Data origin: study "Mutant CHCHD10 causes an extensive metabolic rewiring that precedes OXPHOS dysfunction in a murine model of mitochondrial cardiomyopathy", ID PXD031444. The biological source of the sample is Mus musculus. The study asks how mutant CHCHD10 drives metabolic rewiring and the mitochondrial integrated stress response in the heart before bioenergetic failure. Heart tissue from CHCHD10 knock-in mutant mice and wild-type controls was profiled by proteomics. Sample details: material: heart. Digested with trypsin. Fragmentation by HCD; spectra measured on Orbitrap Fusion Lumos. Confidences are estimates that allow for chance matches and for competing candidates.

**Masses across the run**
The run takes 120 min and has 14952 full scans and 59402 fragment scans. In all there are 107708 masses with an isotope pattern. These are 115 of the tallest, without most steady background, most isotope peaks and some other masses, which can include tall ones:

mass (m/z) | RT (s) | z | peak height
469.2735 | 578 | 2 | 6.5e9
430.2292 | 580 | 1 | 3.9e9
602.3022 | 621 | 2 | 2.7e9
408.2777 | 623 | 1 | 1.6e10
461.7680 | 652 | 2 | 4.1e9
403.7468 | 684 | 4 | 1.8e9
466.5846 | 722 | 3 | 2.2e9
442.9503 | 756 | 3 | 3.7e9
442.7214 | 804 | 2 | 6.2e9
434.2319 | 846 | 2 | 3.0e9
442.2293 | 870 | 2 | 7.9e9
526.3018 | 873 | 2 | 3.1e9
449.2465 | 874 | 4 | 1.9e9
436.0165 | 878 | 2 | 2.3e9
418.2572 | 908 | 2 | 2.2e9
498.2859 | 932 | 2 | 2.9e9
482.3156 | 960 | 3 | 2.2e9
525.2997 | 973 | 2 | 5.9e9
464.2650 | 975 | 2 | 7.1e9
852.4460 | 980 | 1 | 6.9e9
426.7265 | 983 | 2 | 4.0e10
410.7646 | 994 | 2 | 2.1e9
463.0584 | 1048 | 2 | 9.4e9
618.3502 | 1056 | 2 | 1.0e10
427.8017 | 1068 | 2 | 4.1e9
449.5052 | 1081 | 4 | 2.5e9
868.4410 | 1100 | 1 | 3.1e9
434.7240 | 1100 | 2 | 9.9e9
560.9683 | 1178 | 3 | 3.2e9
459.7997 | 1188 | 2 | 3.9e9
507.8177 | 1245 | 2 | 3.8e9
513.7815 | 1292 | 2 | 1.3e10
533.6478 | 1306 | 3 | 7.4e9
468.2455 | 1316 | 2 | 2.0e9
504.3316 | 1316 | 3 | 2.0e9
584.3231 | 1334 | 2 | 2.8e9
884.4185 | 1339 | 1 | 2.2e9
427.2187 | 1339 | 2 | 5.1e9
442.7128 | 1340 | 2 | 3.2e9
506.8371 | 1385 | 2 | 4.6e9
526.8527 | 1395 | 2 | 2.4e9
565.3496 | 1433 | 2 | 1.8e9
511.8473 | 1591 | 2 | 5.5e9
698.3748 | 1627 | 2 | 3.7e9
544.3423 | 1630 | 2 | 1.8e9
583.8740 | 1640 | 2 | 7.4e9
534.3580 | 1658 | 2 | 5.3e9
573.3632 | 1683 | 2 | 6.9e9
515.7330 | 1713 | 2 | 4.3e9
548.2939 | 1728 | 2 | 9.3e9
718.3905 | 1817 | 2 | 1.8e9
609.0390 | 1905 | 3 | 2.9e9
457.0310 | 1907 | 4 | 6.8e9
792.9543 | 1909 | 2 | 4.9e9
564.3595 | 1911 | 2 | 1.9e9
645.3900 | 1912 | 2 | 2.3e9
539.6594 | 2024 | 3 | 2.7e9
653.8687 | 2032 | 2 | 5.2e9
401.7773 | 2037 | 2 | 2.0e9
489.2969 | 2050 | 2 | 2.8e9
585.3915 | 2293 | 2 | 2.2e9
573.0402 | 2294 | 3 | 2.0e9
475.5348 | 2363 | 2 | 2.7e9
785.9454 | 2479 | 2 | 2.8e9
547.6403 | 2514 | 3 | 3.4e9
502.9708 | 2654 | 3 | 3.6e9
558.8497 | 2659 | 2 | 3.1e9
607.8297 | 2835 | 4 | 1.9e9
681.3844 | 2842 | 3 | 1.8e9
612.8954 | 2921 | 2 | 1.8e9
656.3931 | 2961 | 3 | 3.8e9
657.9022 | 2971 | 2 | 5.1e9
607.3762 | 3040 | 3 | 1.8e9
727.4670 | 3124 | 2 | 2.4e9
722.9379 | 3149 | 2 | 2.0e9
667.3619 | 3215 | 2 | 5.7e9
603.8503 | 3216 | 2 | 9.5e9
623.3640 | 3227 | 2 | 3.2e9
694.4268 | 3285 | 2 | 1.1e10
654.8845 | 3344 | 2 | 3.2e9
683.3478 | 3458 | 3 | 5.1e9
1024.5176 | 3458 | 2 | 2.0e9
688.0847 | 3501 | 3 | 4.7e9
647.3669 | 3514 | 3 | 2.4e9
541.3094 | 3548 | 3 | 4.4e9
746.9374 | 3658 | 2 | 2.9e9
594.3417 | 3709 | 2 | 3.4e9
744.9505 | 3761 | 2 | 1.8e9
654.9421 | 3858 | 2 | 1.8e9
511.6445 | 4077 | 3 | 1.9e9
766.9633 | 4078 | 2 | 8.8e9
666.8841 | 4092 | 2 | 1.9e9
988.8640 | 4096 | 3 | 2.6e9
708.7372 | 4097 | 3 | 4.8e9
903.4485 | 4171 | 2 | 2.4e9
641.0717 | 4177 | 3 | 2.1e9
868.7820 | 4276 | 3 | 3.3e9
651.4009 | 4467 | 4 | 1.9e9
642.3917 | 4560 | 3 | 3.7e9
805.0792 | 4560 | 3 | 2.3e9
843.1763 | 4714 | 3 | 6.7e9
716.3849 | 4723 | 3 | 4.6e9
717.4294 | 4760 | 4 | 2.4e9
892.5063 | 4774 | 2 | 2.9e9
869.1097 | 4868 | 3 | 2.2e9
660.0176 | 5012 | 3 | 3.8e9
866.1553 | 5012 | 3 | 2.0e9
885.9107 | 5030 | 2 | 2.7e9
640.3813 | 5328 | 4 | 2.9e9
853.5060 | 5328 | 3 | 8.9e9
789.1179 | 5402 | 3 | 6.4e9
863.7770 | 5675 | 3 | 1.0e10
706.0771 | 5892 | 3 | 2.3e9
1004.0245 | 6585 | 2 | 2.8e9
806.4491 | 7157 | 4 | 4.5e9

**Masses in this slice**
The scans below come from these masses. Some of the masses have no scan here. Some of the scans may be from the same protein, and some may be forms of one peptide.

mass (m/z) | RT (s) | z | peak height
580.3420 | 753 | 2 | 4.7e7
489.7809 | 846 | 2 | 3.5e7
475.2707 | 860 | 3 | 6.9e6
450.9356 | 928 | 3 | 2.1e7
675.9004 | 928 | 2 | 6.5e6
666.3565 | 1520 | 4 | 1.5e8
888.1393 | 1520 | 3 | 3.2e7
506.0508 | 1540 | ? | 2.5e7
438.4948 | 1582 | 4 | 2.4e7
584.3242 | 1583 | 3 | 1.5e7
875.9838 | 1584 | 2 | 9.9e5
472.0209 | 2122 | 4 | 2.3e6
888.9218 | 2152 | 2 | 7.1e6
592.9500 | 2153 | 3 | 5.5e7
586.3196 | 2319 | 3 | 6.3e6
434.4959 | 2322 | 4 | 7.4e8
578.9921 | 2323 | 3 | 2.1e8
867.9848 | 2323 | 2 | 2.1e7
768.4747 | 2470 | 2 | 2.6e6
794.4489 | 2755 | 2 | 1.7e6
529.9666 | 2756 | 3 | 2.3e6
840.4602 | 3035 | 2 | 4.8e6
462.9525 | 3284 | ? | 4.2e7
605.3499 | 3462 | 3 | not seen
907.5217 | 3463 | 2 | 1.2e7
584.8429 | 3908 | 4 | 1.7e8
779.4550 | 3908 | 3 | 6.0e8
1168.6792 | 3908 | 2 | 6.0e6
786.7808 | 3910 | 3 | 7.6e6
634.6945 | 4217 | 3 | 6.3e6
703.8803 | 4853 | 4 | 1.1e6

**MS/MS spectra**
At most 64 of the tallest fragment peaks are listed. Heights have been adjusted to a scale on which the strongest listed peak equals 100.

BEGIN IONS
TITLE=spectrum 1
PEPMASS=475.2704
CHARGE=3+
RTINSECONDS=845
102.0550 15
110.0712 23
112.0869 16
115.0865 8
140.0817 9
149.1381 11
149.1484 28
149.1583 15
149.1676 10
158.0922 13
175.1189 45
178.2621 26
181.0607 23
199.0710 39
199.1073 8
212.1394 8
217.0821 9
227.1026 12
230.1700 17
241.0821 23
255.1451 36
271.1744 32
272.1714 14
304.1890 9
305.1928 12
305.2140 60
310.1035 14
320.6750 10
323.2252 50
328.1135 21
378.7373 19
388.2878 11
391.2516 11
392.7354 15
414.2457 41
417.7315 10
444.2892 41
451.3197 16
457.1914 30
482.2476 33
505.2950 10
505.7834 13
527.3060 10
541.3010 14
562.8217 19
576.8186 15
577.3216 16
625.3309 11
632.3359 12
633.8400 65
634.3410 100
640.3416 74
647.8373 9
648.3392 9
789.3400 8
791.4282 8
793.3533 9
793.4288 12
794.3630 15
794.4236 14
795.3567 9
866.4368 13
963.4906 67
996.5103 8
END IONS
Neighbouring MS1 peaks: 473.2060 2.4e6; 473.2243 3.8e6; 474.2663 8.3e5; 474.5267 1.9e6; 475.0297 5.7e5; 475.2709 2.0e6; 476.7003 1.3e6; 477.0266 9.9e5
Fragment annotation: 102.06 immonium E, 112.09 immonium R-NH3, 158.09 y1-NH3, 175.12 y1, 255.15 y2-NH3, 271.17 b2-NH3²⁺, 272.17 y2, 305.21 intact tag, 320.68 y6²⁺, 392.74 b4²⁺, 414.25 y4, 482.25 y9²⁺, 505.78 b6²⁺, 541.30 b7²⁺, 576.82 b8²⁺, 577.32 b8²⁺ iso1, 640.34 y6, 866.44 y8, 963.49 y9
Possible sequences: {"[TMTpro]-RPPEPEAAPR": "99%"}
Protein: Fibulin-2 (Fbln2, P37889)

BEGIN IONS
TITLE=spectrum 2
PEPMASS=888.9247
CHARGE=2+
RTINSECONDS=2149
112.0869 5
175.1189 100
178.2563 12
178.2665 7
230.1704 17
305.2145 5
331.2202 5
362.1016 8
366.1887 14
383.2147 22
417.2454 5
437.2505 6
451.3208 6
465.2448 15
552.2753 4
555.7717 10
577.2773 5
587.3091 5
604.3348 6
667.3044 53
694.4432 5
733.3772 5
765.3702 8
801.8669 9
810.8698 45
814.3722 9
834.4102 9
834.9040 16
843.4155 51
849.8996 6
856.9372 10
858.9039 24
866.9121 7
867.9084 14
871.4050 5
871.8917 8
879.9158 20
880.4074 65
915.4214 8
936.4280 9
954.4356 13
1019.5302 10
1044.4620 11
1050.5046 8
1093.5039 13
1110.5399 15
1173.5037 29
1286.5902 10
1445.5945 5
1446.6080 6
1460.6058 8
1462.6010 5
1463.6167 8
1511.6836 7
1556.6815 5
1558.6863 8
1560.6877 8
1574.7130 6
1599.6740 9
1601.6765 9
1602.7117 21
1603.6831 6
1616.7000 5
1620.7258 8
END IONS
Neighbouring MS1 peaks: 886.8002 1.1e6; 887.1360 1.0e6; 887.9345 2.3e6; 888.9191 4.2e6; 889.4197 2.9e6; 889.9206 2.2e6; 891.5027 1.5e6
Fragment annotation: 112.09 immonium R-NH3, 175.12 y1, 305.21 intact tag, 331.22 y2, 437.25 a1, 465.24 b1, 552.28 b2, 555.77 y8²⁺, 587.31 y4-NH3, 604.33 y4, 667.30 b3, 733.38 y5, 801.87 b10²⁺, 814.37 b4, 879.92 prec-H2O²⁺, 880.41 prec-NH3²⁺, 915.42 b5, 1044.46 b6, 1093.50 y8-NH3, 1110.54 y8, 1173.50 b7, 1286.59 b8, 1446.61 b9, 1602.71 b10
Possible sequences: {"[TMTpro]-C[Carbamidomethyl]SDFTEEIC[Carbamidomethyl]RR": "99%"}
Protein: Isocitrate dehydrogenase [NAD] subunit alpha, mitochondrial (Idh3a, Q9D6R2)

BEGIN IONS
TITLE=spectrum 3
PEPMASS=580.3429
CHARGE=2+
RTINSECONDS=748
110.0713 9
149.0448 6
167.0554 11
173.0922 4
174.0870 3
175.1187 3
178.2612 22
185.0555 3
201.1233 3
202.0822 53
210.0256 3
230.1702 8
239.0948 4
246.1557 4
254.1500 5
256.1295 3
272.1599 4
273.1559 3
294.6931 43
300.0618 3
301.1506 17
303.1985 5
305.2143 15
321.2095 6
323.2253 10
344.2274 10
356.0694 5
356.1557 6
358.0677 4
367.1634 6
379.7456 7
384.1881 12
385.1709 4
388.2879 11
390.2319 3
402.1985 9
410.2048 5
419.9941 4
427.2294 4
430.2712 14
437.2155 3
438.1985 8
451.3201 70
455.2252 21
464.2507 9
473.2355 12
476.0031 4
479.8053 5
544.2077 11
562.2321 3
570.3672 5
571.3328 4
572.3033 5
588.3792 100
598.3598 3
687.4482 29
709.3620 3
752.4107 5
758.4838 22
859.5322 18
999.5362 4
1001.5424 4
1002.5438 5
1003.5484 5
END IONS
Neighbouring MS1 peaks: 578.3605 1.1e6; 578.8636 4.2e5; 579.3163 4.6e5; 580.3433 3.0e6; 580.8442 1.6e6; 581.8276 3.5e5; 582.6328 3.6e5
Fragment annotation: 110.07 immonium H, 173.09 TA internal, 174.09 a2, 185.06 b2-NH3, 201.12 VT internal, 202.08 b2, 254.15 VTA-H2O internal, 272.16 VTA internal, 273.16 a3, 301.15 b3, 305.21 intact tag, 379.75 y4²⁺, 384.19 b4-H2O, 385.17 b4-NH3, 402.20 b4, 430.27 y5²⁺, 451.32 y1, 455.23 b5-H2O, 473.24 b5, 479.81 y6²⁺, 570.37 y2-H2O, 571.33 prec-H2O²⁺, 572.30 b6, 588.38 y2, 687.45 y3, 709.36 b7, 758.48 y4, 859.53 y5
Possible sequences: {"SNVTAVHK[TMTpro]": "99%"}
Protein: Isocitrate dehydrogenase [NAD] subunit alpha, mitochondrial (Idh3a, Q9D6R2)

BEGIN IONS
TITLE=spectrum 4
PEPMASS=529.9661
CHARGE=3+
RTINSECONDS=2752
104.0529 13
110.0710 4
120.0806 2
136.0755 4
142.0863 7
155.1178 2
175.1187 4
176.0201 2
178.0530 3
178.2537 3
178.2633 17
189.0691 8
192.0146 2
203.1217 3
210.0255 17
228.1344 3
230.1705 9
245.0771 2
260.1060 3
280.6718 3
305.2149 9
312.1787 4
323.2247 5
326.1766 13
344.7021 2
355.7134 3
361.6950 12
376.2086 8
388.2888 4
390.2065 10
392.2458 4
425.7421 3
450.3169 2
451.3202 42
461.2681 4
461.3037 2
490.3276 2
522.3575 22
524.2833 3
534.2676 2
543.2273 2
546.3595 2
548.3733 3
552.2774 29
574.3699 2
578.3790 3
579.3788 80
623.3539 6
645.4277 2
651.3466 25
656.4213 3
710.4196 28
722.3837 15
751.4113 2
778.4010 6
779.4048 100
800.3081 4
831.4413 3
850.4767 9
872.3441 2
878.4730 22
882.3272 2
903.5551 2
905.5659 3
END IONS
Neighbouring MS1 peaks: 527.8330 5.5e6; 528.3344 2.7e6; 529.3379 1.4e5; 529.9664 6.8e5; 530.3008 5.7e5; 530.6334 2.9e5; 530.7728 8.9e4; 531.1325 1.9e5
Fragment annotation: 104.05 immonium M, 189.07 MG internal, 228.13 VAG internal, 260.11 C[Carbamidomethyl]V internal, 305.21 intact tag, 355.71 y4²⁺, 392.25 b1, 451.32 y1, 522.36 y2, 534.27 b2-H2O, 552.28 b2, 579.38 y3, 623.35 a3, 651.35 b3, 710.42 y4, 722.38 b4, 751.41 a5, 779.40 b5, 850.48 a6, 878.47 b6
Possible sequences: {"[TMTpro]-SC[Carbamidomethyl]VAGVMGAK[TMTpro]": "99%"}
Protein: Fibulin-2 (Fbln2, P37889)

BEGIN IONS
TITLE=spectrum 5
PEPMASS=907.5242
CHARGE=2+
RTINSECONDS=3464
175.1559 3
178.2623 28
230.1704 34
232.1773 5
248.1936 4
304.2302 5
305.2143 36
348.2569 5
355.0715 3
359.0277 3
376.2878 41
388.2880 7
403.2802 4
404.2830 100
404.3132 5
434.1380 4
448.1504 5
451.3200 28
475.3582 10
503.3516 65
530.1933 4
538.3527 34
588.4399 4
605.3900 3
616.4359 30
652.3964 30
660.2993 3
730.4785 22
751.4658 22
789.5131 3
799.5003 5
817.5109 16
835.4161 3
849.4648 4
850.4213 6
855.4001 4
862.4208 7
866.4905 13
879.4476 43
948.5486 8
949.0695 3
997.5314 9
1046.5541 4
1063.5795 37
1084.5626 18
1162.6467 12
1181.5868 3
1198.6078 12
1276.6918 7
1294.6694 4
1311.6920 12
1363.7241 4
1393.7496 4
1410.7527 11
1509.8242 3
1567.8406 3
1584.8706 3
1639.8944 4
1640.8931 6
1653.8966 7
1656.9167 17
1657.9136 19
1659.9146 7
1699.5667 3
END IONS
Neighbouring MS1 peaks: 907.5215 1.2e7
Fragment annotation: 305.21 intact tag, 376.29 a1, 404.28 b1, 448.15 NSMD internal, 451.32 y1, 475.36 a2, 503.35 b2, 538.35 y2, 588.44 a3, 616.44 b3, 652.40 y3, 730.48 b4, 751.47 y4, 789.51 a5, 799.50 b5-H2O, 817.51 b5, 849.46 y5-NH3, 866.49 y5, 948.55 b6, 997.53 y6, 1046.55 b7-NH3, 1063.58 b7, 1084.56 y7, 1162.65 b8, 1181.59 y8-NH3, 1198.61 y8, 1276.69 b9, 1294.67 y9-NH3, 1311.69 y9, 1363.72 b10, 1410.75 y10
Possible sequences: {"[TMTpro]-VVLNSMDVNSK[TMTpro]": "99%"}
Protein: Tyrosine-protein phosphatase non-receptor type substrate 1 (Sirpa, P97797)

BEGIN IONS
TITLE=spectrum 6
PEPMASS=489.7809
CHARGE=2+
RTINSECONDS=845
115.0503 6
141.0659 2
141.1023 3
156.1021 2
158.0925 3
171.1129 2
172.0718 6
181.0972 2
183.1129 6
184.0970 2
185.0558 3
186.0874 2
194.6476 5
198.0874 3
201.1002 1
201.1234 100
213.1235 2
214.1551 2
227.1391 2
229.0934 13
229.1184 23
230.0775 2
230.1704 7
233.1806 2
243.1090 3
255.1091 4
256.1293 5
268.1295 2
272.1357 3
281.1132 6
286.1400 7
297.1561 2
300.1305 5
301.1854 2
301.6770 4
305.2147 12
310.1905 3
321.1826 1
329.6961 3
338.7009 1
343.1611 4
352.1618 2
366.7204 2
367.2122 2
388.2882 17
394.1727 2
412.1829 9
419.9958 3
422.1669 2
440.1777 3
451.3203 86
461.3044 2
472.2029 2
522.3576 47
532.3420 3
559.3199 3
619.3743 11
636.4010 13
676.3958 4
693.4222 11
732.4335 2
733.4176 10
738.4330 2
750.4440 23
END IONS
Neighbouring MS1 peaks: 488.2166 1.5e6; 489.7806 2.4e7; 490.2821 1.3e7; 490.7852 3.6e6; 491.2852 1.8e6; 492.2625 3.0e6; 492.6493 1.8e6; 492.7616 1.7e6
Fragment annotation: 115.05 GG internal, 158.09 NA-CO internal, 171.11 LG internal, 172.07 GN internal, 186.09 NA internal, 201.12 a2, 229.09 GGN internal, 229.12 b2, 243.11 GNA internal, 268.13 b3-H2O, 286.14 b3, 300.13 GGNA internal, 305.21 intact tag, 338.70 y4-NH3²⁺, 343.16 b4, 367.21 y5-NH3²⁺, 440.18 b5-NH3, 451.32 y1, 522.36 y2, 619.37 y3-NH3, 636.40 y3, 676.40 y4-NH3, 693.42 y4, 733.42 y5-NH3, 750.44 y5
Possible sequences: {"DLGGNAK[TMTpro]": "98%"}
Protein: Isocitrate dehydrogenase [NAD] subunit alpha, mitochondrial (Idh3a, Q9D6R2)

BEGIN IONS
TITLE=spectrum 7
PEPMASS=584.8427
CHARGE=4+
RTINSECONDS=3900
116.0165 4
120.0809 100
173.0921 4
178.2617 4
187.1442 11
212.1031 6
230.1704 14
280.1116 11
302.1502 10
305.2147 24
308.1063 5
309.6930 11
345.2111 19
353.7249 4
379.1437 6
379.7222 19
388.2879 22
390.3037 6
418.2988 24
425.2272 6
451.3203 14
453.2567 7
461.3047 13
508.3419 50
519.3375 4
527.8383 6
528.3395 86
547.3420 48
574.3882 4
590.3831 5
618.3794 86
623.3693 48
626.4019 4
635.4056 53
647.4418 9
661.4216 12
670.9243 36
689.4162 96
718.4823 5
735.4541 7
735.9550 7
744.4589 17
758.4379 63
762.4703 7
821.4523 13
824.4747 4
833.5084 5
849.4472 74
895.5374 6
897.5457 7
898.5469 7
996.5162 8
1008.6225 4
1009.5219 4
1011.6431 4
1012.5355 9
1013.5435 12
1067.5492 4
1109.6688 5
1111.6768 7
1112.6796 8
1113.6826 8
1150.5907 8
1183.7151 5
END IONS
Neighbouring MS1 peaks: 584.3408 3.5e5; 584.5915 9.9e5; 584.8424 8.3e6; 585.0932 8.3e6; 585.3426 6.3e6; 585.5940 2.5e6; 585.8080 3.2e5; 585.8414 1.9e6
Fragment annotation: 120.08 immonium F, 173.09 AT internal, 280.11 C[Carbamidomethyl]F-CO internal, 305.21 intact tag, 308.11 C[Carbamidomethyl]F internal, 379.14 AC[Carbamidomethyl]F internal, 390.30 a1, 418.30 b1, 451.32 y1, 508.34 y2, 528.34 y4²⁺, 547.34 b2, 590.38 a3, 618.38 b3, 623.37 y3, 626.40 y6-H2O²⁺, 635.41 y6²⁺, 647.44 TIK[TMTpro] internal, 661.42 a4, 670.92 y7²⁺, 689.42 b4, 718.48 ATIK[TMTpro] internal, 735.45 y8-H2O²⁺, 735.96 y8-H2O²⁺ iso1, 744.46 y8²⁺, 762.47 TIK[TMTpro]D internal, 821.45 a5, 824.47 y9²⁺, 849.45 b5, 996.52 b6, 1067.55 b7, 1150.59 b8-H2O
Possible sequences: {"[TMTpro]-IEAAC[Carbamidomethyl]FATIK[TMTpro]DGK[TMTpro]": "99%"}
Protein: Isocitrate dehydrogenase [NAD] subunit alpha, mitochondrial (Idh3a, Q9D6R2)

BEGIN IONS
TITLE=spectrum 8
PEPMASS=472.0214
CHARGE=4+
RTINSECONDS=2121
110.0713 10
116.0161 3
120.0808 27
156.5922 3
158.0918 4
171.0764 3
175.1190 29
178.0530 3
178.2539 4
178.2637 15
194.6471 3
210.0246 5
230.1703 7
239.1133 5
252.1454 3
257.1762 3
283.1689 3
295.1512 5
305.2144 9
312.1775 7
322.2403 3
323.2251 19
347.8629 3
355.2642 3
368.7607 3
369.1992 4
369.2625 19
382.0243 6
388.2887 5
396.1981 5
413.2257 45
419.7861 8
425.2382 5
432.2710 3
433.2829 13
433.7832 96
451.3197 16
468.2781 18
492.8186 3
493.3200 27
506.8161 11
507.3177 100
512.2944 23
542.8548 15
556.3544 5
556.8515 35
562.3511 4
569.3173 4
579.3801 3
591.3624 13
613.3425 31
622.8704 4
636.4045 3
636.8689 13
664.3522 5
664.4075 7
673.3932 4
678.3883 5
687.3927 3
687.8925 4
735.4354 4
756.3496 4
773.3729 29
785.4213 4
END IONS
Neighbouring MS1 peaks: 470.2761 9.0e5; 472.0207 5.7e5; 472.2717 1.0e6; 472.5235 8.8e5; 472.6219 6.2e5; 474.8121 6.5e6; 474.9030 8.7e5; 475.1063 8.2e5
Fragment annotation: 110.07 immonium H, 120.08 immonium F, 156.59 y2²⁺, 158.09 y1-NH3, 175.12 y1, 239.11 TH internal, 295.15 y2-NH3, 305.21 intact tag, 312.18 y2, 369.26 b1²⁺, 396.20 y3-NH3, 413.23 y3, 433.78 b2²⁺, 507.32 b3²⁺, 512.29 y4, 556.85 b4²⁺, 613.34 y5, 636.87 b5²⁺, 678.39 b6-H2O²⁺, 687.39 b6²⁺, 687.89 b6²⁺ iso1, 756.35 y6-NH3, 773.37 y6
Possible sequences: {"[TMTpro]-K[TMTpro]EFVC[Carbamidomethyl]TVTHR": "99%"}
Protein: Immunoglobulin heavy constant mu (Ighm, P01872)

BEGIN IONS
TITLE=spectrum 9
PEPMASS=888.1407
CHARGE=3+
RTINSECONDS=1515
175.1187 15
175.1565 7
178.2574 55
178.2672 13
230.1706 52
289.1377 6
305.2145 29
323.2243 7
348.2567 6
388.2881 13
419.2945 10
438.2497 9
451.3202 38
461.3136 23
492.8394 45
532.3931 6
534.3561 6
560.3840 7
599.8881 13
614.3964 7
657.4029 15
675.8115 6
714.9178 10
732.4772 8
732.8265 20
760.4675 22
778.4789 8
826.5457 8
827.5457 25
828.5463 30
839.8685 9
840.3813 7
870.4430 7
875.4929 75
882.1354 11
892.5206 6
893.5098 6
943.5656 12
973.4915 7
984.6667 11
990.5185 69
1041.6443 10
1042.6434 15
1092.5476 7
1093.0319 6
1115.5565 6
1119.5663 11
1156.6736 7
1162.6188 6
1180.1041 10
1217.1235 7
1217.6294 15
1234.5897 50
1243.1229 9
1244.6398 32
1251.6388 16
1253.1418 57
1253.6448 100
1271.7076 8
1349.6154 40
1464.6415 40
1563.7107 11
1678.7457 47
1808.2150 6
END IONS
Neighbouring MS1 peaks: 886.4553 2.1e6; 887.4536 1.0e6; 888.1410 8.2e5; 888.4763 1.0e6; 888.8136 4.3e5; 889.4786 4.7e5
Fragment annotation: 305.21 intact tag, 438.25 b5²⁺, 451.32 y1, 461.31 b1, 492.84 y3²⁺, 532.39 a2, 534.36 TK[TMTpro] internal, 560.38 b2, 599.89 y5²⁺, 614.40 b3-NH3, 657.40 y6²⁺, 714.92 y7²⁺, 732.83 b10²⁺, 760.47 b4, 839.87 b12²⁺, 875.49 b5, 882.14 prec-H2O³⁺, 973.49 b6-NH3, 984.67 y3, 990.52 b6, 1092.55 y14-H2O²⁺, 1093.03 y14-NH3²⁺, 1119.57 b7, 1234.59 b8, 1349.62 b9, 1464.64 b10, 1563.71 b11, 1678.75 b12
Possible sequences: {"[TMTpro]-RVAEDDEDDDVDTK[TMTpro]K[TMTpro]": "99%"}
Protein: Prothymosin alpha (Ptma, P26350)

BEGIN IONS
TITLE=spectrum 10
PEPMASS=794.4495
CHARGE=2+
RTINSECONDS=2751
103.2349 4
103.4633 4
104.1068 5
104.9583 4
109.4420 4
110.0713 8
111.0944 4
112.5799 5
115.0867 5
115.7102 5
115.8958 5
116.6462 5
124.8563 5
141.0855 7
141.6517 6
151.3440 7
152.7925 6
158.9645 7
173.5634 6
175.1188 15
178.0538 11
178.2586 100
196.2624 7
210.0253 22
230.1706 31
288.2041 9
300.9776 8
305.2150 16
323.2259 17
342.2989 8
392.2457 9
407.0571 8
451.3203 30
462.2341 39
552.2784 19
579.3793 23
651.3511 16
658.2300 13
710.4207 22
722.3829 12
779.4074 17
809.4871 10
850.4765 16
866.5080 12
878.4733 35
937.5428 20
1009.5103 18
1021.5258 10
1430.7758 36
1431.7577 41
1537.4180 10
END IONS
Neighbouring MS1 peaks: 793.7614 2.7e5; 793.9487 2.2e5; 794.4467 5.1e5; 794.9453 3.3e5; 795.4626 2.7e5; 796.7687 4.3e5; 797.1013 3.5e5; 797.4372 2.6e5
The same neutral mass as scan 4, at another charge and at about the same time. Recurring here: scan 4's b2, b3, b4, b5, b6, y1, y3 and y4.
Fragment annotation: 305.22 intact tag, 392.25 b1, 451.32 y1, 552.28 b2, 579.38 y3, 651.35 b3, 710.42 y4, 722.38 b4, 779.41 b5, 809.49 y5, 850.48 a6, 866.51 y6, 878.47 b6, 937.54 y7, 1009.51 b7
Possible sequences: {"[TMTpro]-SC[Carbamidomethyl]VAGVMGAK[TMTpro]": "99%"}
Protein: Fibulin-2 (Fbln2, P37889)

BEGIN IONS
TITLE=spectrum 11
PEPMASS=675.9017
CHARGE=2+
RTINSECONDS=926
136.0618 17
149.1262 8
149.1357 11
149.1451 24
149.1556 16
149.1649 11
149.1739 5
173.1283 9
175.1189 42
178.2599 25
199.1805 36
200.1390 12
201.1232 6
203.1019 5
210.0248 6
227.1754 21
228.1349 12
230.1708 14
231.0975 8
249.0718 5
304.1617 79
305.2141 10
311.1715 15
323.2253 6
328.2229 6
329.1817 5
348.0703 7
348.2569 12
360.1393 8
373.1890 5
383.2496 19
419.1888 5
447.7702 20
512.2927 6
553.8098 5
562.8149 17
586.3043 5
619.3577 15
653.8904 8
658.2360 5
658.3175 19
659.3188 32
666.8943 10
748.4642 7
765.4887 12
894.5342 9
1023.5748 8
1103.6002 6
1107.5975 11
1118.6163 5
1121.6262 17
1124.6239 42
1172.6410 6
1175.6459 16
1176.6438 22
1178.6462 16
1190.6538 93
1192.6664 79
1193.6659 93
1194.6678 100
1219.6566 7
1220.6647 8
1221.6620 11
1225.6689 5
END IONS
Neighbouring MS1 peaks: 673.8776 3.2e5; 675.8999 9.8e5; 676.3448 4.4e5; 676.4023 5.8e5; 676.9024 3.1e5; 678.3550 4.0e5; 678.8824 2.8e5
Fragment annotation: 175.12 y1, 199.18 a2, 227.18 b2, 305.21 intact tag, 328.22 b3, 360.14 TEE internal, 383.25 y4²⁺, 447.77 y5²⁺, 512.29 y6²⁺, 553.81 y7-H2O²⁺, 562.81 y7²⁺, 586.30 b5, 619.36 y8²⁺, 666.89 prec-H2O²⁺, 748.46 y4-NH3, 765.49 y4, 894.53 y5, 1023.57 y6, 1107.60 y7-NH3, 1124.62 y7
Possible sequences: {"LITEEASK[TMTpro]R": "99%"}
Protein: Isocitrate dehydrogenase [NAD] subunit alpha, mitochondrial (Idh3a, Q9D6R2)

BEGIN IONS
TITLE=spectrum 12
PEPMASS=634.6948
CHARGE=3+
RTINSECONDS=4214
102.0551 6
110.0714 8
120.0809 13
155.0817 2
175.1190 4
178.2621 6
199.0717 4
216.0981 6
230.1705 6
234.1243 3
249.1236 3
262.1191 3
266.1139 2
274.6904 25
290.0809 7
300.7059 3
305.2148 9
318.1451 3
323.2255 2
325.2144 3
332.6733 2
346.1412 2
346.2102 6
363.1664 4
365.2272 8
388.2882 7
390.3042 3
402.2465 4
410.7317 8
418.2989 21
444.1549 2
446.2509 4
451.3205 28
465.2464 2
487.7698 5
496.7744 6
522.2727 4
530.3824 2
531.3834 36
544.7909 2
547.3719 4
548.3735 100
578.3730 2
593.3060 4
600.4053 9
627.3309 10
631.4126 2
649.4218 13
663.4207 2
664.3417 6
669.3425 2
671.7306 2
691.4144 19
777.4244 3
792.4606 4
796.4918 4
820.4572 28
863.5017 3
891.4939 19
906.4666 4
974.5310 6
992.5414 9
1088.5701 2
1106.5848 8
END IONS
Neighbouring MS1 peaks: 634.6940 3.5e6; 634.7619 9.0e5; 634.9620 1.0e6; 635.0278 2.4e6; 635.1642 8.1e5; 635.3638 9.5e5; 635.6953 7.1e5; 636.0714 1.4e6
Fragment annotation: 102.06 immonium E, 120.08 immonium F, 216.10 TN internal, 234.12 NF-CO internal, 249.12 FT internal, 262.12 NF internal, 274.69 y2²⁺, 290.08 C[Carbamidomethyl]E internal, 305.21 intact tag, 325.21 y3²⁺, 363.17 TNF internal, 390.30 a1, 418.30 b1, 451.32 y1, 531.38 b2, 548.37 y2, 631.41 y3-H2O, 649.42 y3, 663.42 a3, 691.41 b3, 792.46 a4, 796.49 y4, 820.46 b4, 863.50 a5, 891.49 b5, 974.53 b6-H2O, 992.54 b6, 1088.57 b7-H2O, 1106.58 b7
Possible sequences: {"[TMTpro]-LIC[Carbamidomethyl]EATNFTPK[TMTpro]": "99%"}
Protein: Immunoglobulin heavy constant mu (Ighm, P01872)

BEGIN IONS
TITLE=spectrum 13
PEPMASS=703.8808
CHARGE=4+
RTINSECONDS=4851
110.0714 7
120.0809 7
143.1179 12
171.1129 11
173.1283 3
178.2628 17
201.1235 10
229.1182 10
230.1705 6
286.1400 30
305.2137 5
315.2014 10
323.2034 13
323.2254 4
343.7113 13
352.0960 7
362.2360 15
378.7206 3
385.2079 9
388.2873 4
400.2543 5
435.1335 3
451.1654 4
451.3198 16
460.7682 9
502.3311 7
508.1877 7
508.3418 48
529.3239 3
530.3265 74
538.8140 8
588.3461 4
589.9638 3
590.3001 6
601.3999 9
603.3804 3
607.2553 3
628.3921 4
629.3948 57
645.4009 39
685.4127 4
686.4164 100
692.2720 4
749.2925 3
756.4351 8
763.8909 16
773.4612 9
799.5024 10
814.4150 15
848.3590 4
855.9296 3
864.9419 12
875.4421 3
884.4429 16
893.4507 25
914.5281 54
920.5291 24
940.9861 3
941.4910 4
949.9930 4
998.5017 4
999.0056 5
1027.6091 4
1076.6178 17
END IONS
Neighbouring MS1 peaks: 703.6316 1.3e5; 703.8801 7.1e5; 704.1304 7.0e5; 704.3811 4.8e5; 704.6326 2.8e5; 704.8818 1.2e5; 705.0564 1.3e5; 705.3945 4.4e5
Fragment annotation: no assignments
Possible sequences: unassigned

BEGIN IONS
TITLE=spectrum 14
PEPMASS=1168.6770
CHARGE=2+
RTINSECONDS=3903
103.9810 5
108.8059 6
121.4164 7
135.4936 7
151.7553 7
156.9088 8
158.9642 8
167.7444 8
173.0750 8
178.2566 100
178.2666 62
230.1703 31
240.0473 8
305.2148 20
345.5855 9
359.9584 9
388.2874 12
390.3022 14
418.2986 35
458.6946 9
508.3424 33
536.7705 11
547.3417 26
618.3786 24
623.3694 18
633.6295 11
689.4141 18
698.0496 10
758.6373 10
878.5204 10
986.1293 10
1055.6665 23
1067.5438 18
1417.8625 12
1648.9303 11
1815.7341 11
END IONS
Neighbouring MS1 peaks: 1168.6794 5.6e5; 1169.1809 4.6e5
Same neutral mass as scan 7, at another charge and at about the same time. Recurring here: that scan's b1, b2, b3, b4, b7, y2 and y3.
Fragment annotation: 305.21 intact tag, 390.30 a1, 418.30 b1, 508.34 y2, 547.34 b2, 618.38 b3, 623.37 y3, 689.41 b4, 1055.67 y4, 1067.54 b7
Possible sequences: {"[TMTpro]-IEAAC[Carbamidomethyl]FATIK[TMTpro]DGK[TMTpro]": "99%"}
Protein: Isocitrate dehydrogenase [NAD] subunit alpha, mitochondrial (Idh3a, Q9D6R2)

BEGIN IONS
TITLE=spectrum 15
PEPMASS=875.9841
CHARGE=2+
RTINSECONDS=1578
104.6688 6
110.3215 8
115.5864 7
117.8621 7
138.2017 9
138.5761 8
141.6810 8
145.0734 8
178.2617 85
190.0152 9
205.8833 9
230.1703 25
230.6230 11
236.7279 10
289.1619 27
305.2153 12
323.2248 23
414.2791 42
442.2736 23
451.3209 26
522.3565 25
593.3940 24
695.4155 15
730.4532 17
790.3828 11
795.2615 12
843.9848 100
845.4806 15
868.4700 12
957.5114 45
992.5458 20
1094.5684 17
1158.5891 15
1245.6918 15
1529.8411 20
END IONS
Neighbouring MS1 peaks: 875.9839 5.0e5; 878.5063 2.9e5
Fragment annotation: 305.22 intact tag, 414.28 a1, 442.27 b1, 451.32 y1, 522.36 y2, 593.39 y3, 695.42 b4-CH4SO, 730.45 y4, 843.98 prec-CH4SO²⁺, 845.48 y5, 957.51 b6-CH4SO, 992.55 y6, 1094.57 b7-CH4SO, 1245.69 y9-CH4SO
Possible sequences: {"[TMTpro]-HM[Oxidation]GLFDHAAK[TMTpro]": "99%"}
Protein: Isocitrate dehydrogenase [NAD] subunit alpha, mitochondrial (Idh3a, Q9D6R2)

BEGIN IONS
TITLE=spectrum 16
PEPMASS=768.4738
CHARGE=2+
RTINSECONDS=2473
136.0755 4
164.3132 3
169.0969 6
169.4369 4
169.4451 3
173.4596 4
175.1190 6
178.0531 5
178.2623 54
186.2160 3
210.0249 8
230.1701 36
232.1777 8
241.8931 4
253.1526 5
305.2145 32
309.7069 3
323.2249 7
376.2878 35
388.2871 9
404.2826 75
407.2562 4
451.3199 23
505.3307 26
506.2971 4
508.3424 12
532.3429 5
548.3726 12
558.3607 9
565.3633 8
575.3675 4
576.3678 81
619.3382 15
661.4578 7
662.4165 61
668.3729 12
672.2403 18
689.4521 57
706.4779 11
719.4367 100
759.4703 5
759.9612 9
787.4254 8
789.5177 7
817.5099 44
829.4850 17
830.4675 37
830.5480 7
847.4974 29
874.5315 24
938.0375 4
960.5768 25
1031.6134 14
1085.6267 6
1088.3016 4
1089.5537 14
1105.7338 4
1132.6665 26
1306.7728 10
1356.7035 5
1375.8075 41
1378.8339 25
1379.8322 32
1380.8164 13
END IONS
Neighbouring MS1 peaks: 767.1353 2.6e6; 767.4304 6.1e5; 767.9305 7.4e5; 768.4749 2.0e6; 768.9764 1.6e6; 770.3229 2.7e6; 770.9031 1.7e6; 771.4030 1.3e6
Fragment annotation: 305.21 intact tag, 376.29 a1, 404.28 b1, 451.32 y1, 505.33 b2, 508.34 y2, 548.37 a3, 558.36 b3-H2O, 565.36 y3, 576.37 b3, 661.46 a4, 662.42 y4, 689.45 b4, 719.44 y5, 759.47 prec-H2O²⁺, 759.96 prec-NH3²⁺, 789.52 a5, 817.51 b5, 830.47 y6-NH3, 847.50 y6, 874.53 b6, 960.58 y7, 1031.61 y8, 1085.63 b9, 1132.67 y9
Possible sequences: {"[TMTpro]-VTAIQGPGGK[TMTpro]": "99%"}
Protein: Isocitrate dehydrogenase [NAD] subunit alpha, mitochondrial (Idh3a, Q9D6R2)

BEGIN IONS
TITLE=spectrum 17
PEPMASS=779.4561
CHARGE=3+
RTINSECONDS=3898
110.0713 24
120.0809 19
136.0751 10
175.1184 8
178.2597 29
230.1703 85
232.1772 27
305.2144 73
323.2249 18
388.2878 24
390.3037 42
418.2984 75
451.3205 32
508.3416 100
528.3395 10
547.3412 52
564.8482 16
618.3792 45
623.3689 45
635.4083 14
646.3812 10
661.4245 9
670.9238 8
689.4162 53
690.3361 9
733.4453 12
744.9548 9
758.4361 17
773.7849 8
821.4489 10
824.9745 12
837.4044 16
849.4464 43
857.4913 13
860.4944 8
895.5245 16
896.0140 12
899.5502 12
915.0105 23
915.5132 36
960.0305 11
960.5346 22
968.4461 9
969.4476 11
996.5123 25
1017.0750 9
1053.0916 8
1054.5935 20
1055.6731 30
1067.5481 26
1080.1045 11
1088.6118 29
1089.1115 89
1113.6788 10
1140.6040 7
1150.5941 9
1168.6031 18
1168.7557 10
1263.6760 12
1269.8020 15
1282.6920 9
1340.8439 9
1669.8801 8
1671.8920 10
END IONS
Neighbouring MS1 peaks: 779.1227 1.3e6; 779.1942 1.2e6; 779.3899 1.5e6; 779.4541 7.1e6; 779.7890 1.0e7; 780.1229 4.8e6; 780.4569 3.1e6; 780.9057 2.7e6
Same neutral mass as scan 7, in a different charge state and at about the same time. The peaks in common include that scan's b6, b7, y1, y2, y3, y4²⁺, y6²⁺ and y7²⁺.
Fragment annotation: 120.08 immonium F, 305.21 intact tag, 390.30 a1, 418.30 b1, 451.32 y1, 508.34 y2, 528.34 y4²⁺, 547.34 b2, 618.38 b3, 623.37 y3, 635.41 y6²⁺, 661.42 a4, 670.92 y7²⁺, 689.42 b4, 773.78 prec-NH3³⁺, 821.45 a5, 849.45 b5, 857.49 b10²⁺, 915.01 b11²⁺, 915.51 b11²⁺ iso1, 960.03 y12²⁺, 960.53 y12²⁺ iso1, 996.51 b6, 1055.67 y4, 1067.55 b7, 1140.60 a8, 1150.59 b8-H2O, 1168.60 b8, 1168.76 y5, 1263.68 b9-H2O, 1269.80 y6, 1340.84 y7
Possible sequences: {"[TMTpro]-IEAAC[Carbamidomethyl]FATIK[TMTpro]DGK[TMTpro]": "99%"}
Protein: Isocitrate dehydrogenase [NAD] subunit alpha, mitochondrial (Idh3a, Q9D6R2)

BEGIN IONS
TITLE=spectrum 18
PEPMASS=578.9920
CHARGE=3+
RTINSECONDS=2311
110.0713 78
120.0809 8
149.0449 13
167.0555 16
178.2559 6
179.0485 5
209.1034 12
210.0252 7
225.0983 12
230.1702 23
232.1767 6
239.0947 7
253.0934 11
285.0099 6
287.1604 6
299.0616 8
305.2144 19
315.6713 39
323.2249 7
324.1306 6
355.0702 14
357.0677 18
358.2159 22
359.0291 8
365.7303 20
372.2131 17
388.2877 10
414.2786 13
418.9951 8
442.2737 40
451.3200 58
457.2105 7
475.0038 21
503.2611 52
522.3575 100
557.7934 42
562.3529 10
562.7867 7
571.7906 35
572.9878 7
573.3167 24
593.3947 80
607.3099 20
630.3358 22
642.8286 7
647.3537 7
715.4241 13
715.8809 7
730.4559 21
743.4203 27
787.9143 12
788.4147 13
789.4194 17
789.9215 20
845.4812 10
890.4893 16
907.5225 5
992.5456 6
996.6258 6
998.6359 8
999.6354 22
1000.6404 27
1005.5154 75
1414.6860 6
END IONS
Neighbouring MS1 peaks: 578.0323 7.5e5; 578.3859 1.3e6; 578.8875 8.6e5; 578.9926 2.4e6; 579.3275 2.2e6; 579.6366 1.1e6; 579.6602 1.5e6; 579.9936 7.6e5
Relative to scan 15, the neutral mass is about 16.00 Da lighter. Shared peaks include scan 15's b1, y1, y2, y3, y4, y5 and y6.
Fragment annotation: 110.07 immonium H, 120.08 immonium F, 209.10 HA internal, 225.10 DH-CO internal, 253.09 DH internal, 287.16 b2²⁺, 305.21 intact tag, 315.67 b3²⁺, 324.13 DHA internal, 365.73 y4²⁺, 372.21 b4²⁺, 414.28 a1, 442.27 b1, 451.32 y1, 503.26 b6²⁺, 522.36 y2, 562.79 b7-H2O²⁺, 571.79 b7²⁺, 572.99 prec-H2O³⁺, 573.32 b2, 593.39 y3, 607.31 b8²⁺, 630.34 b3, 642.83 b9²⁺, 647.35 y9²⁺, 715.42 a4, 730.46 y4, 743.42 b4, 845.48 y5, 890.49 b5, 992.55 y6, 1005.52 b6
Possible sequences: {"[TMTpro]-HMGLFDHAAK[TMTpro]": "99%"}
Protein: Isocitrate dehydrogenase [NAD] subunit alpha, mitochondrial (Idh3a, Q9D6R2)

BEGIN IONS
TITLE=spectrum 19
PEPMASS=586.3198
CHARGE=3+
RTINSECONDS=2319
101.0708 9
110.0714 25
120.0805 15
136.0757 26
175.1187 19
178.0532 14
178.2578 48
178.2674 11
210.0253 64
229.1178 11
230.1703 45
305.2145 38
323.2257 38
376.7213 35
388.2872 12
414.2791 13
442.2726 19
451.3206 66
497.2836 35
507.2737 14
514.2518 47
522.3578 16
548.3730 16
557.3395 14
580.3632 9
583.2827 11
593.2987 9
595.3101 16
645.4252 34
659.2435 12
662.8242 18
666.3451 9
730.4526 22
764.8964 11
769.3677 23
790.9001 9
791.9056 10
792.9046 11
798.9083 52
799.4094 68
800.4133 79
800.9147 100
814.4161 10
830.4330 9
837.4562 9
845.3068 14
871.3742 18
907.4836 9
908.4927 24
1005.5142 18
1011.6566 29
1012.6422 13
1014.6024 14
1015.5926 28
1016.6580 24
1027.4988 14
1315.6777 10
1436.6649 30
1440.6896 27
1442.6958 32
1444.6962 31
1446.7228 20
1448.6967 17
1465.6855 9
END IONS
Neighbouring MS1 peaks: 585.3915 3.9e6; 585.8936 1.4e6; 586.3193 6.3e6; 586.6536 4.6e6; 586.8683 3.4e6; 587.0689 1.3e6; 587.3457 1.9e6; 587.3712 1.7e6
Fragment annotation: 110.07 immonium H, 120.08 immonium F, 305.21 intact tag, 414.28 a1, 442.27 b1, 451.32 y1, 514.25 b6²⁺, 522.36 y2, 730.45 y4, 1027.50 b6, 1315.68 y9
Possible sequences: {"[TMTpro]-HMGLFDHAAK[TMTpro] and a sodium ion in place of a proton (+21.982 Da), position not fixed by the fragments": "40%"}
Protein: Isocitrate dehydrogenase [NAD] subunit alpha, mitochondrial (Idh3a, Q9D6R2), if the peptide is right

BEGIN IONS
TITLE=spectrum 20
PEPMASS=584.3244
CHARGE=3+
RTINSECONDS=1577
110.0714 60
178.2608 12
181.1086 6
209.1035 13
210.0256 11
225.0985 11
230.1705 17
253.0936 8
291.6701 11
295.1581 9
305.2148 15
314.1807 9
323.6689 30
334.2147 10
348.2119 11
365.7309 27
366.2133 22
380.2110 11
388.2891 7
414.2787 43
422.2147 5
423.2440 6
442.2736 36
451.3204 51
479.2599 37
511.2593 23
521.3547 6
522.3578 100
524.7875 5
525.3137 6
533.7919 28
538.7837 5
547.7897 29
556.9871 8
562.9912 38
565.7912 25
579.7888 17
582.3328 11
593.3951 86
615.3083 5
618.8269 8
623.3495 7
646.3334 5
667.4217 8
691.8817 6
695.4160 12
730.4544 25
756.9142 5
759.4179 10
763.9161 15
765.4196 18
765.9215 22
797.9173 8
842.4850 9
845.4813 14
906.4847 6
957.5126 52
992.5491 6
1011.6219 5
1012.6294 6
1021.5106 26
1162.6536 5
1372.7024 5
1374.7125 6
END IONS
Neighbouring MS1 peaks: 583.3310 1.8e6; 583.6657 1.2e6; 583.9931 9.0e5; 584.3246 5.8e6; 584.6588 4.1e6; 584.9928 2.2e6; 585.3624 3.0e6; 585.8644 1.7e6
The same neutral mass as scan 15, at another charge and at about the same time. The peaks in common include scan 15's b1, y1, y2, y3, y4, y5 and y6.
Fragment annotation: 110.07 immonium H, 181.11 HA-CO internal, 209.10 HA internal, 225.10 DH-CO internal, 253.09 DH internal, 295.16 b2²⁺, 305.21 intact tag, 323.67 b3²⁺, 365.73 y4²⁺, 380.21 b4²⁺, 414.28 a1, 423.24 y5²⁺, 442.27 b1, 451.32 y1, 511.26 b6²⁺, 522.36 y2, 525.31 b2-CH4SO, 562.99 prec-CH4SO³⁺, 579.79 b7²⁺, 582.33 b3-CH4SO, 593.40 y3, 615.31 b8²⁺, 646.33 b3, 695.42 b4-CH4SO, 730.45 y4, 759.42 b4, 842.49 b5-CH4SO, 845.48 y5, 906.48 b5, 957.51 b6-CH4SO, 992.55 y6, 1021.51 b6, 1162.65 y8
Possible sequences: {"[TMTpro]-HM[Oxidation]GLFDHAAK[TMTpro]": "99%"}
Protein: Isocitrate dehydrogenase [NAD] subunit alpha, mitochondrial (Idh3a, Q9D6R2)

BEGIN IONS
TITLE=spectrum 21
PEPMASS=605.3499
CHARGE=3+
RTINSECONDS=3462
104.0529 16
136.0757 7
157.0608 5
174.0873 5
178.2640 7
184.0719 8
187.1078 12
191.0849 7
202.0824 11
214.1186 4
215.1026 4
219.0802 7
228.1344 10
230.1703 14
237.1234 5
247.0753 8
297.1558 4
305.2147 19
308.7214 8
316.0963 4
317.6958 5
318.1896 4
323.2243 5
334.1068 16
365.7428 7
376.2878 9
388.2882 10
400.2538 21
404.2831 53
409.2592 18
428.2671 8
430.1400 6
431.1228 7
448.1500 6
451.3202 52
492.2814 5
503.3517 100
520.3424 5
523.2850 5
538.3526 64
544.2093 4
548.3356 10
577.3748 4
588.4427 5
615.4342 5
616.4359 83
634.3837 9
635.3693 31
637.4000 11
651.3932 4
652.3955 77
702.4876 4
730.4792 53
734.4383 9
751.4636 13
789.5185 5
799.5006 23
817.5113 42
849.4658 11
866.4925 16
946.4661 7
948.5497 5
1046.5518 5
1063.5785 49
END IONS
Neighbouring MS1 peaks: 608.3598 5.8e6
The same neutral mass as scan 5, at another charge and at about the same time. The peaks in common include that scan's b5, b6, b7, y1, y2, y3, y4 and y5.
Fragment annotation: 104.05 immonium M, 174.09 NS-CO internal, 184.07 NS-H2O internal, 187.11 DV-CO internal, 191.08 SM-CO internal, 202.08 NS internal, 214.12 VN internal, 215.10 DV internal, 219.08 SM internal, 228.13 LN internal, 247.08 MD internal, 305.21 intact tag, 316.10 SMD-H2O internal, 317.70 y3-H2O²⁺, 318.19 y3-NH3²⁺, 334.11 SMD internal, 376.29 a1, 404.28 b1, 448.15 NSMD internal, 451.32 y1, 503.35 b2, 520.34 y2-H2O, 538.35 y2, 588.44 a3, 616.44 b3, 634.38 y3-H2O, 635.37 y3-NH3, 652.40 y3, 702.49 a4, 730.48 b4, 734.44 y4-NH3, 751.46 y4, 789.52 a5, 799.50 b5-H2O, 817.51 b5, 849.47 y5-NH3, 866.49 y5, 948.55 b6, 1046.55 b7-NH3, 1063.58 b7
Possible sequences: {"[TMTpro]-VVLNSMDVNSK[TMTpro]": "99%"}
Protein: Tyrosine-protein phosphatase non-receptor type substrate 1 (Sirpa, P97797)

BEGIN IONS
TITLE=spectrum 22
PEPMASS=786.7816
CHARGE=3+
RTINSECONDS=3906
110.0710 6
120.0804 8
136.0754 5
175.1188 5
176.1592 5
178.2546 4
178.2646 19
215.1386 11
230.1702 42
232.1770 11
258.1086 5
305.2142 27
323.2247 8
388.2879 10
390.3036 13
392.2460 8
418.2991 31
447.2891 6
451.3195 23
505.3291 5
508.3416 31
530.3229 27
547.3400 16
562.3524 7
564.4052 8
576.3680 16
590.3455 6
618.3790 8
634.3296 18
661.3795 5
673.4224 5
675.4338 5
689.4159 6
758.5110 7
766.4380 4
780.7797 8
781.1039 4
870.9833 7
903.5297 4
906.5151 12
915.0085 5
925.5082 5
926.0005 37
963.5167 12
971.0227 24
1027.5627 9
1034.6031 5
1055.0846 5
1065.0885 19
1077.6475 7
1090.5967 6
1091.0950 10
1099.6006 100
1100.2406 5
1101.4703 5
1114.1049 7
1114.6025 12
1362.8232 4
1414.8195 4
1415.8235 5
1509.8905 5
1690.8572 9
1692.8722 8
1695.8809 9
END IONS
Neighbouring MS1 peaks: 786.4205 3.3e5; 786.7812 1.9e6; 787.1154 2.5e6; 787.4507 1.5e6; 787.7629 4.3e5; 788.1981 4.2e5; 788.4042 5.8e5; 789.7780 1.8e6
Against scan 17, this peptide measures about 21.98 Da heavier. The peaks in common include scan 17's b1, b2, b3, b4, y1 and y2. Shifted by that mass, divided by the ion's charge: scan 17's b11²⁺ to 926.00, y4 to 1077.65, y7 to 1362.82, y12²⁺ to 971.02.
Fragment annotation: 120.08 immonium F, 305.21 intact tag, 390.30 a1, 418.30 b1, 451.32 y1, 508.34 y2, 530.32 y4-H2O²⁺, 547.34 b2, 618.38 b3, 689.42 b4, 780.78 prec-H2O³⁺, 781.10 prec-NH3³⁺, 870.98 y10²⁺, 926.00 b11²⁺, 971.02 y12²⁺, 1077.65 y4, 1362.82 y7, 1509.89 y8
Possible sequences: {"[TMTpro]-IEAAC[Carbamidomethyl]FATIK[TMTpro]DGK[TMTpro] with a sodium ion in place of a proton (+21.982 Da); the site is not settled": "90%"}
Protein: Isocitrate dehydrogenase [NAD] subunit alpha, mitochondrial (Idh3a, Q9D6R2)

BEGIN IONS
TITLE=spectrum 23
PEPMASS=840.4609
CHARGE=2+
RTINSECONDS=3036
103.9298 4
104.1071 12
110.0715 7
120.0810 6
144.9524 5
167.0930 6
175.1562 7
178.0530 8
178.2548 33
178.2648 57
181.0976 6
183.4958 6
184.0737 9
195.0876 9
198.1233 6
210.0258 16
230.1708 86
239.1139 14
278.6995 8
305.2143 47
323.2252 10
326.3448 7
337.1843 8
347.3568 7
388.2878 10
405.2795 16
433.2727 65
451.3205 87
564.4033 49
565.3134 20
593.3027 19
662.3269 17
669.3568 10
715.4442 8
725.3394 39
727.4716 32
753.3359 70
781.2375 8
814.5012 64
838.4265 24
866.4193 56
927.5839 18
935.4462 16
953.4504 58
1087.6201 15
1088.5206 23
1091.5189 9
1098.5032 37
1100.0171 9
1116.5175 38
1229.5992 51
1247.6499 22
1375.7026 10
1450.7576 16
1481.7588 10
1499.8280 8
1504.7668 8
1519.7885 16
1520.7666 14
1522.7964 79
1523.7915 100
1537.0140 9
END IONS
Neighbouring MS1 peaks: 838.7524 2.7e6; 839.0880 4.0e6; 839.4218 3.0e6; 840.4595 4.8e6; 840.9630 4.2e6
Fragment annotation: 305.21 intact tag, 405.28 a1, 433.27 b1, 451.32 y1, 564.40 y2, 565.31 a2, 593.30 b2, 725.34 a3, 727.47 y3, 753.34 b3, 814.50 y4, 838.43 a4, 866.42 b4, 927.58 y5, 935.45 b5-H2O, 953.45 b5, 1087.62 y6, 1088.52 a6, 1098.50 b6-H2O, 1116.52 b6, 1229.60 b7, 1247.65 y7
Possible sequences: {"[TMTpro]-QC[Carbamidomethyl]C[Carbamidomethyl]ISYLK[TMTpro]": "99%"}
Protein: Fibulin-2 (Fbln2, P37889)

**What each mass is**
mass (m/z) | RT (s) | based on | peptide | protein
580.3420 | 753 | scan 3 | SNVTAVHK[TMTpro] | Idh3a
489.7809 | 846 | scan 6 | DLGGNAK[TMTpro] | Idh3a
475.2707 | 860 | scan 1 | [TMTpro]-RPPEPEAAPR | Fbln2
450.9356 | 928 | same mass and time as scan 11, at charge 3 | LITEEASK[TMTpro]R | Idh3a
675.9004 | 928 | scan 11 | LITEEASK[TMTpro]R | Idh3a
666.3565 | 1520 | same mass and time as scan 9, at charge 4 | [TMTpro]-RVAEDDEDDDVDTK[TMTpro]K[TMTpro] | Ptma
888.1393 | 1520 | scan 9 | [TMTpro]-RVAEDDEDDDVDTK[TMTpro]K[TMTpro] | Ptma
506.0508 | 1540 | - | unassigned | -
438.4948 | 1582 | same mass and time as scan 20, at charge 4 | [TMTpro]-HM[Oxidation]GLFDHAAK[TMTpro] | Idh3a
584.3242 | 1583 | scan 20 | [TMTpro]-HM[Oxidation]GLFDHAAK[TMTpro] | Idh3a
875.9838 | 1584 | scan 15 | [TMTpro]-HM[Oxidation]GLFDHAAK[TMTpro] | Idh3a
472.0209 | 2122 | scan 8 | [TMTpro]-K[TMTpro]EFVC[Carbamidomethyl]TVTHR | Ighm
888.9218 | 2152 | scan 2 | [TMTpro]-C[Carbamidomethyl]SDFTEEIC[Carbamidomethyl]RR | Idh3a
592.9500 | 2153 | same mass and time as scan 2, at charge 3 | [TMTpro]-C[Carbamidomethyl]SDFTEEIC[Carbamidomethyl]RR | Idh3a
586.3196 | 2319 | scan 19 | [TMTpro]-HMGLFDHAAK[TMTpro] with a sodium ion in place of a proton (+21.982 Da) (unlocalised) (only a guess) | Idh3a, if the peptide is right
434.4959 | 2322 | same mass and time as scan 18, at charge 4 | [TMTpro]-HMGLFDHAAK[TMTpro] | Idh3a
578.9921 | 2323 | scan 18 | [TMTpro]-HMGLFDHAAK[TMTpro] | Idh3a
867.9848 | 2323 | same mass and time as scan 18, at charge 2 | [TMTpro]-HMGLFDHAAK[TMTpro] | Idh3a
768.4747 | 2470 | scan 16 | [TMTpro]-VTAIQGPGGK[TMTpro] | Idh3a
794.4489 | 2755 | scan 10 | [TMTpro]-SC[Carbamidomethyl]VAGVMGAK[TMTpro] | Fbln2
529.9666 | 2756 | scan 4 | [TMTpro]-SC[Carbamidomethyl]VAGVMGAK[TMTpro] | Fbln2
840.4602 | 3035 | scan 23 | [TMTpro]-QC[Carbamidomethyl]C[Carbamidomethyl]ISYLK[TMTpro] | Fbln2
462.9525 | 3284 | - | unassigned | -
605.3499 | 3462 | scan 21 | [TMTpro]-VVLNSMDVNSK[TMTpro] | Sirpa
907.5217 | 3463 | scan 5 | [TMTpro]-VVLNSMDVNSK[TMTpro] | Sirpa
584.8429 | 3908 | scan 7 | [TMTpro]-IEAAC[Carbamidomethyl]FATIK[TMTpro]DGK[TMTpro] | Idh3a
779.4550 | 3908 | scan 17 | [TMTpro]-IEAAC[Carbamidomethyl]FATIK[TMTpro]DGK[TMTpro] | Idh3a
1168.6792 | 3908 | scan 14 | [TMTpro]-IEAAC[Carbamidomethyl]FATIK[TMTpro]DGK[TMTpro] | Idh3a
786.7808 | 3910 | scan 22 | [TMTpro]-IEAAC[Carbamidomethyl]FATIK[TMTpro]DGK[TMTpro], carrying a sodium ion in place of a proton (+21.982 Da) at an undetermined site | Idh3a
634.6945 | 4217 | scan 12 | [TMTpro]-LIC[Carbamidomethyl]EATNFTPK[TMTpro] | Ighm
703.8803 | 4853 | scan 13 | unassigned | -

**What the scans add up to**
- Scans 1, 4, 10 and 23: 3 peptides of Fibulin-2 (Fbln2, P37889). These scans cover residues 468-475, 478-487 and 556-565 of its 1221 residues.
- Scans 2, 3, 6, 7, 11, 14, 15, 16, 17, 18, 20 and 22: 7 peptides of Isocitrate dehydrogenase [NAD] subunit alpha, mitochondrial (Idh3a, Q9D6R2). These scans cover residues 68-77, 170-178, 193-200, 317-339 and 344-361 of its 366 residues. Scan 19 may belong here too.
- Scans 8 and 12: 2 peptides of Immunoglobulin heavy constant mu (Ighm, P01872). These scans cover residues 133-143 and 300-309 of its 454 residues.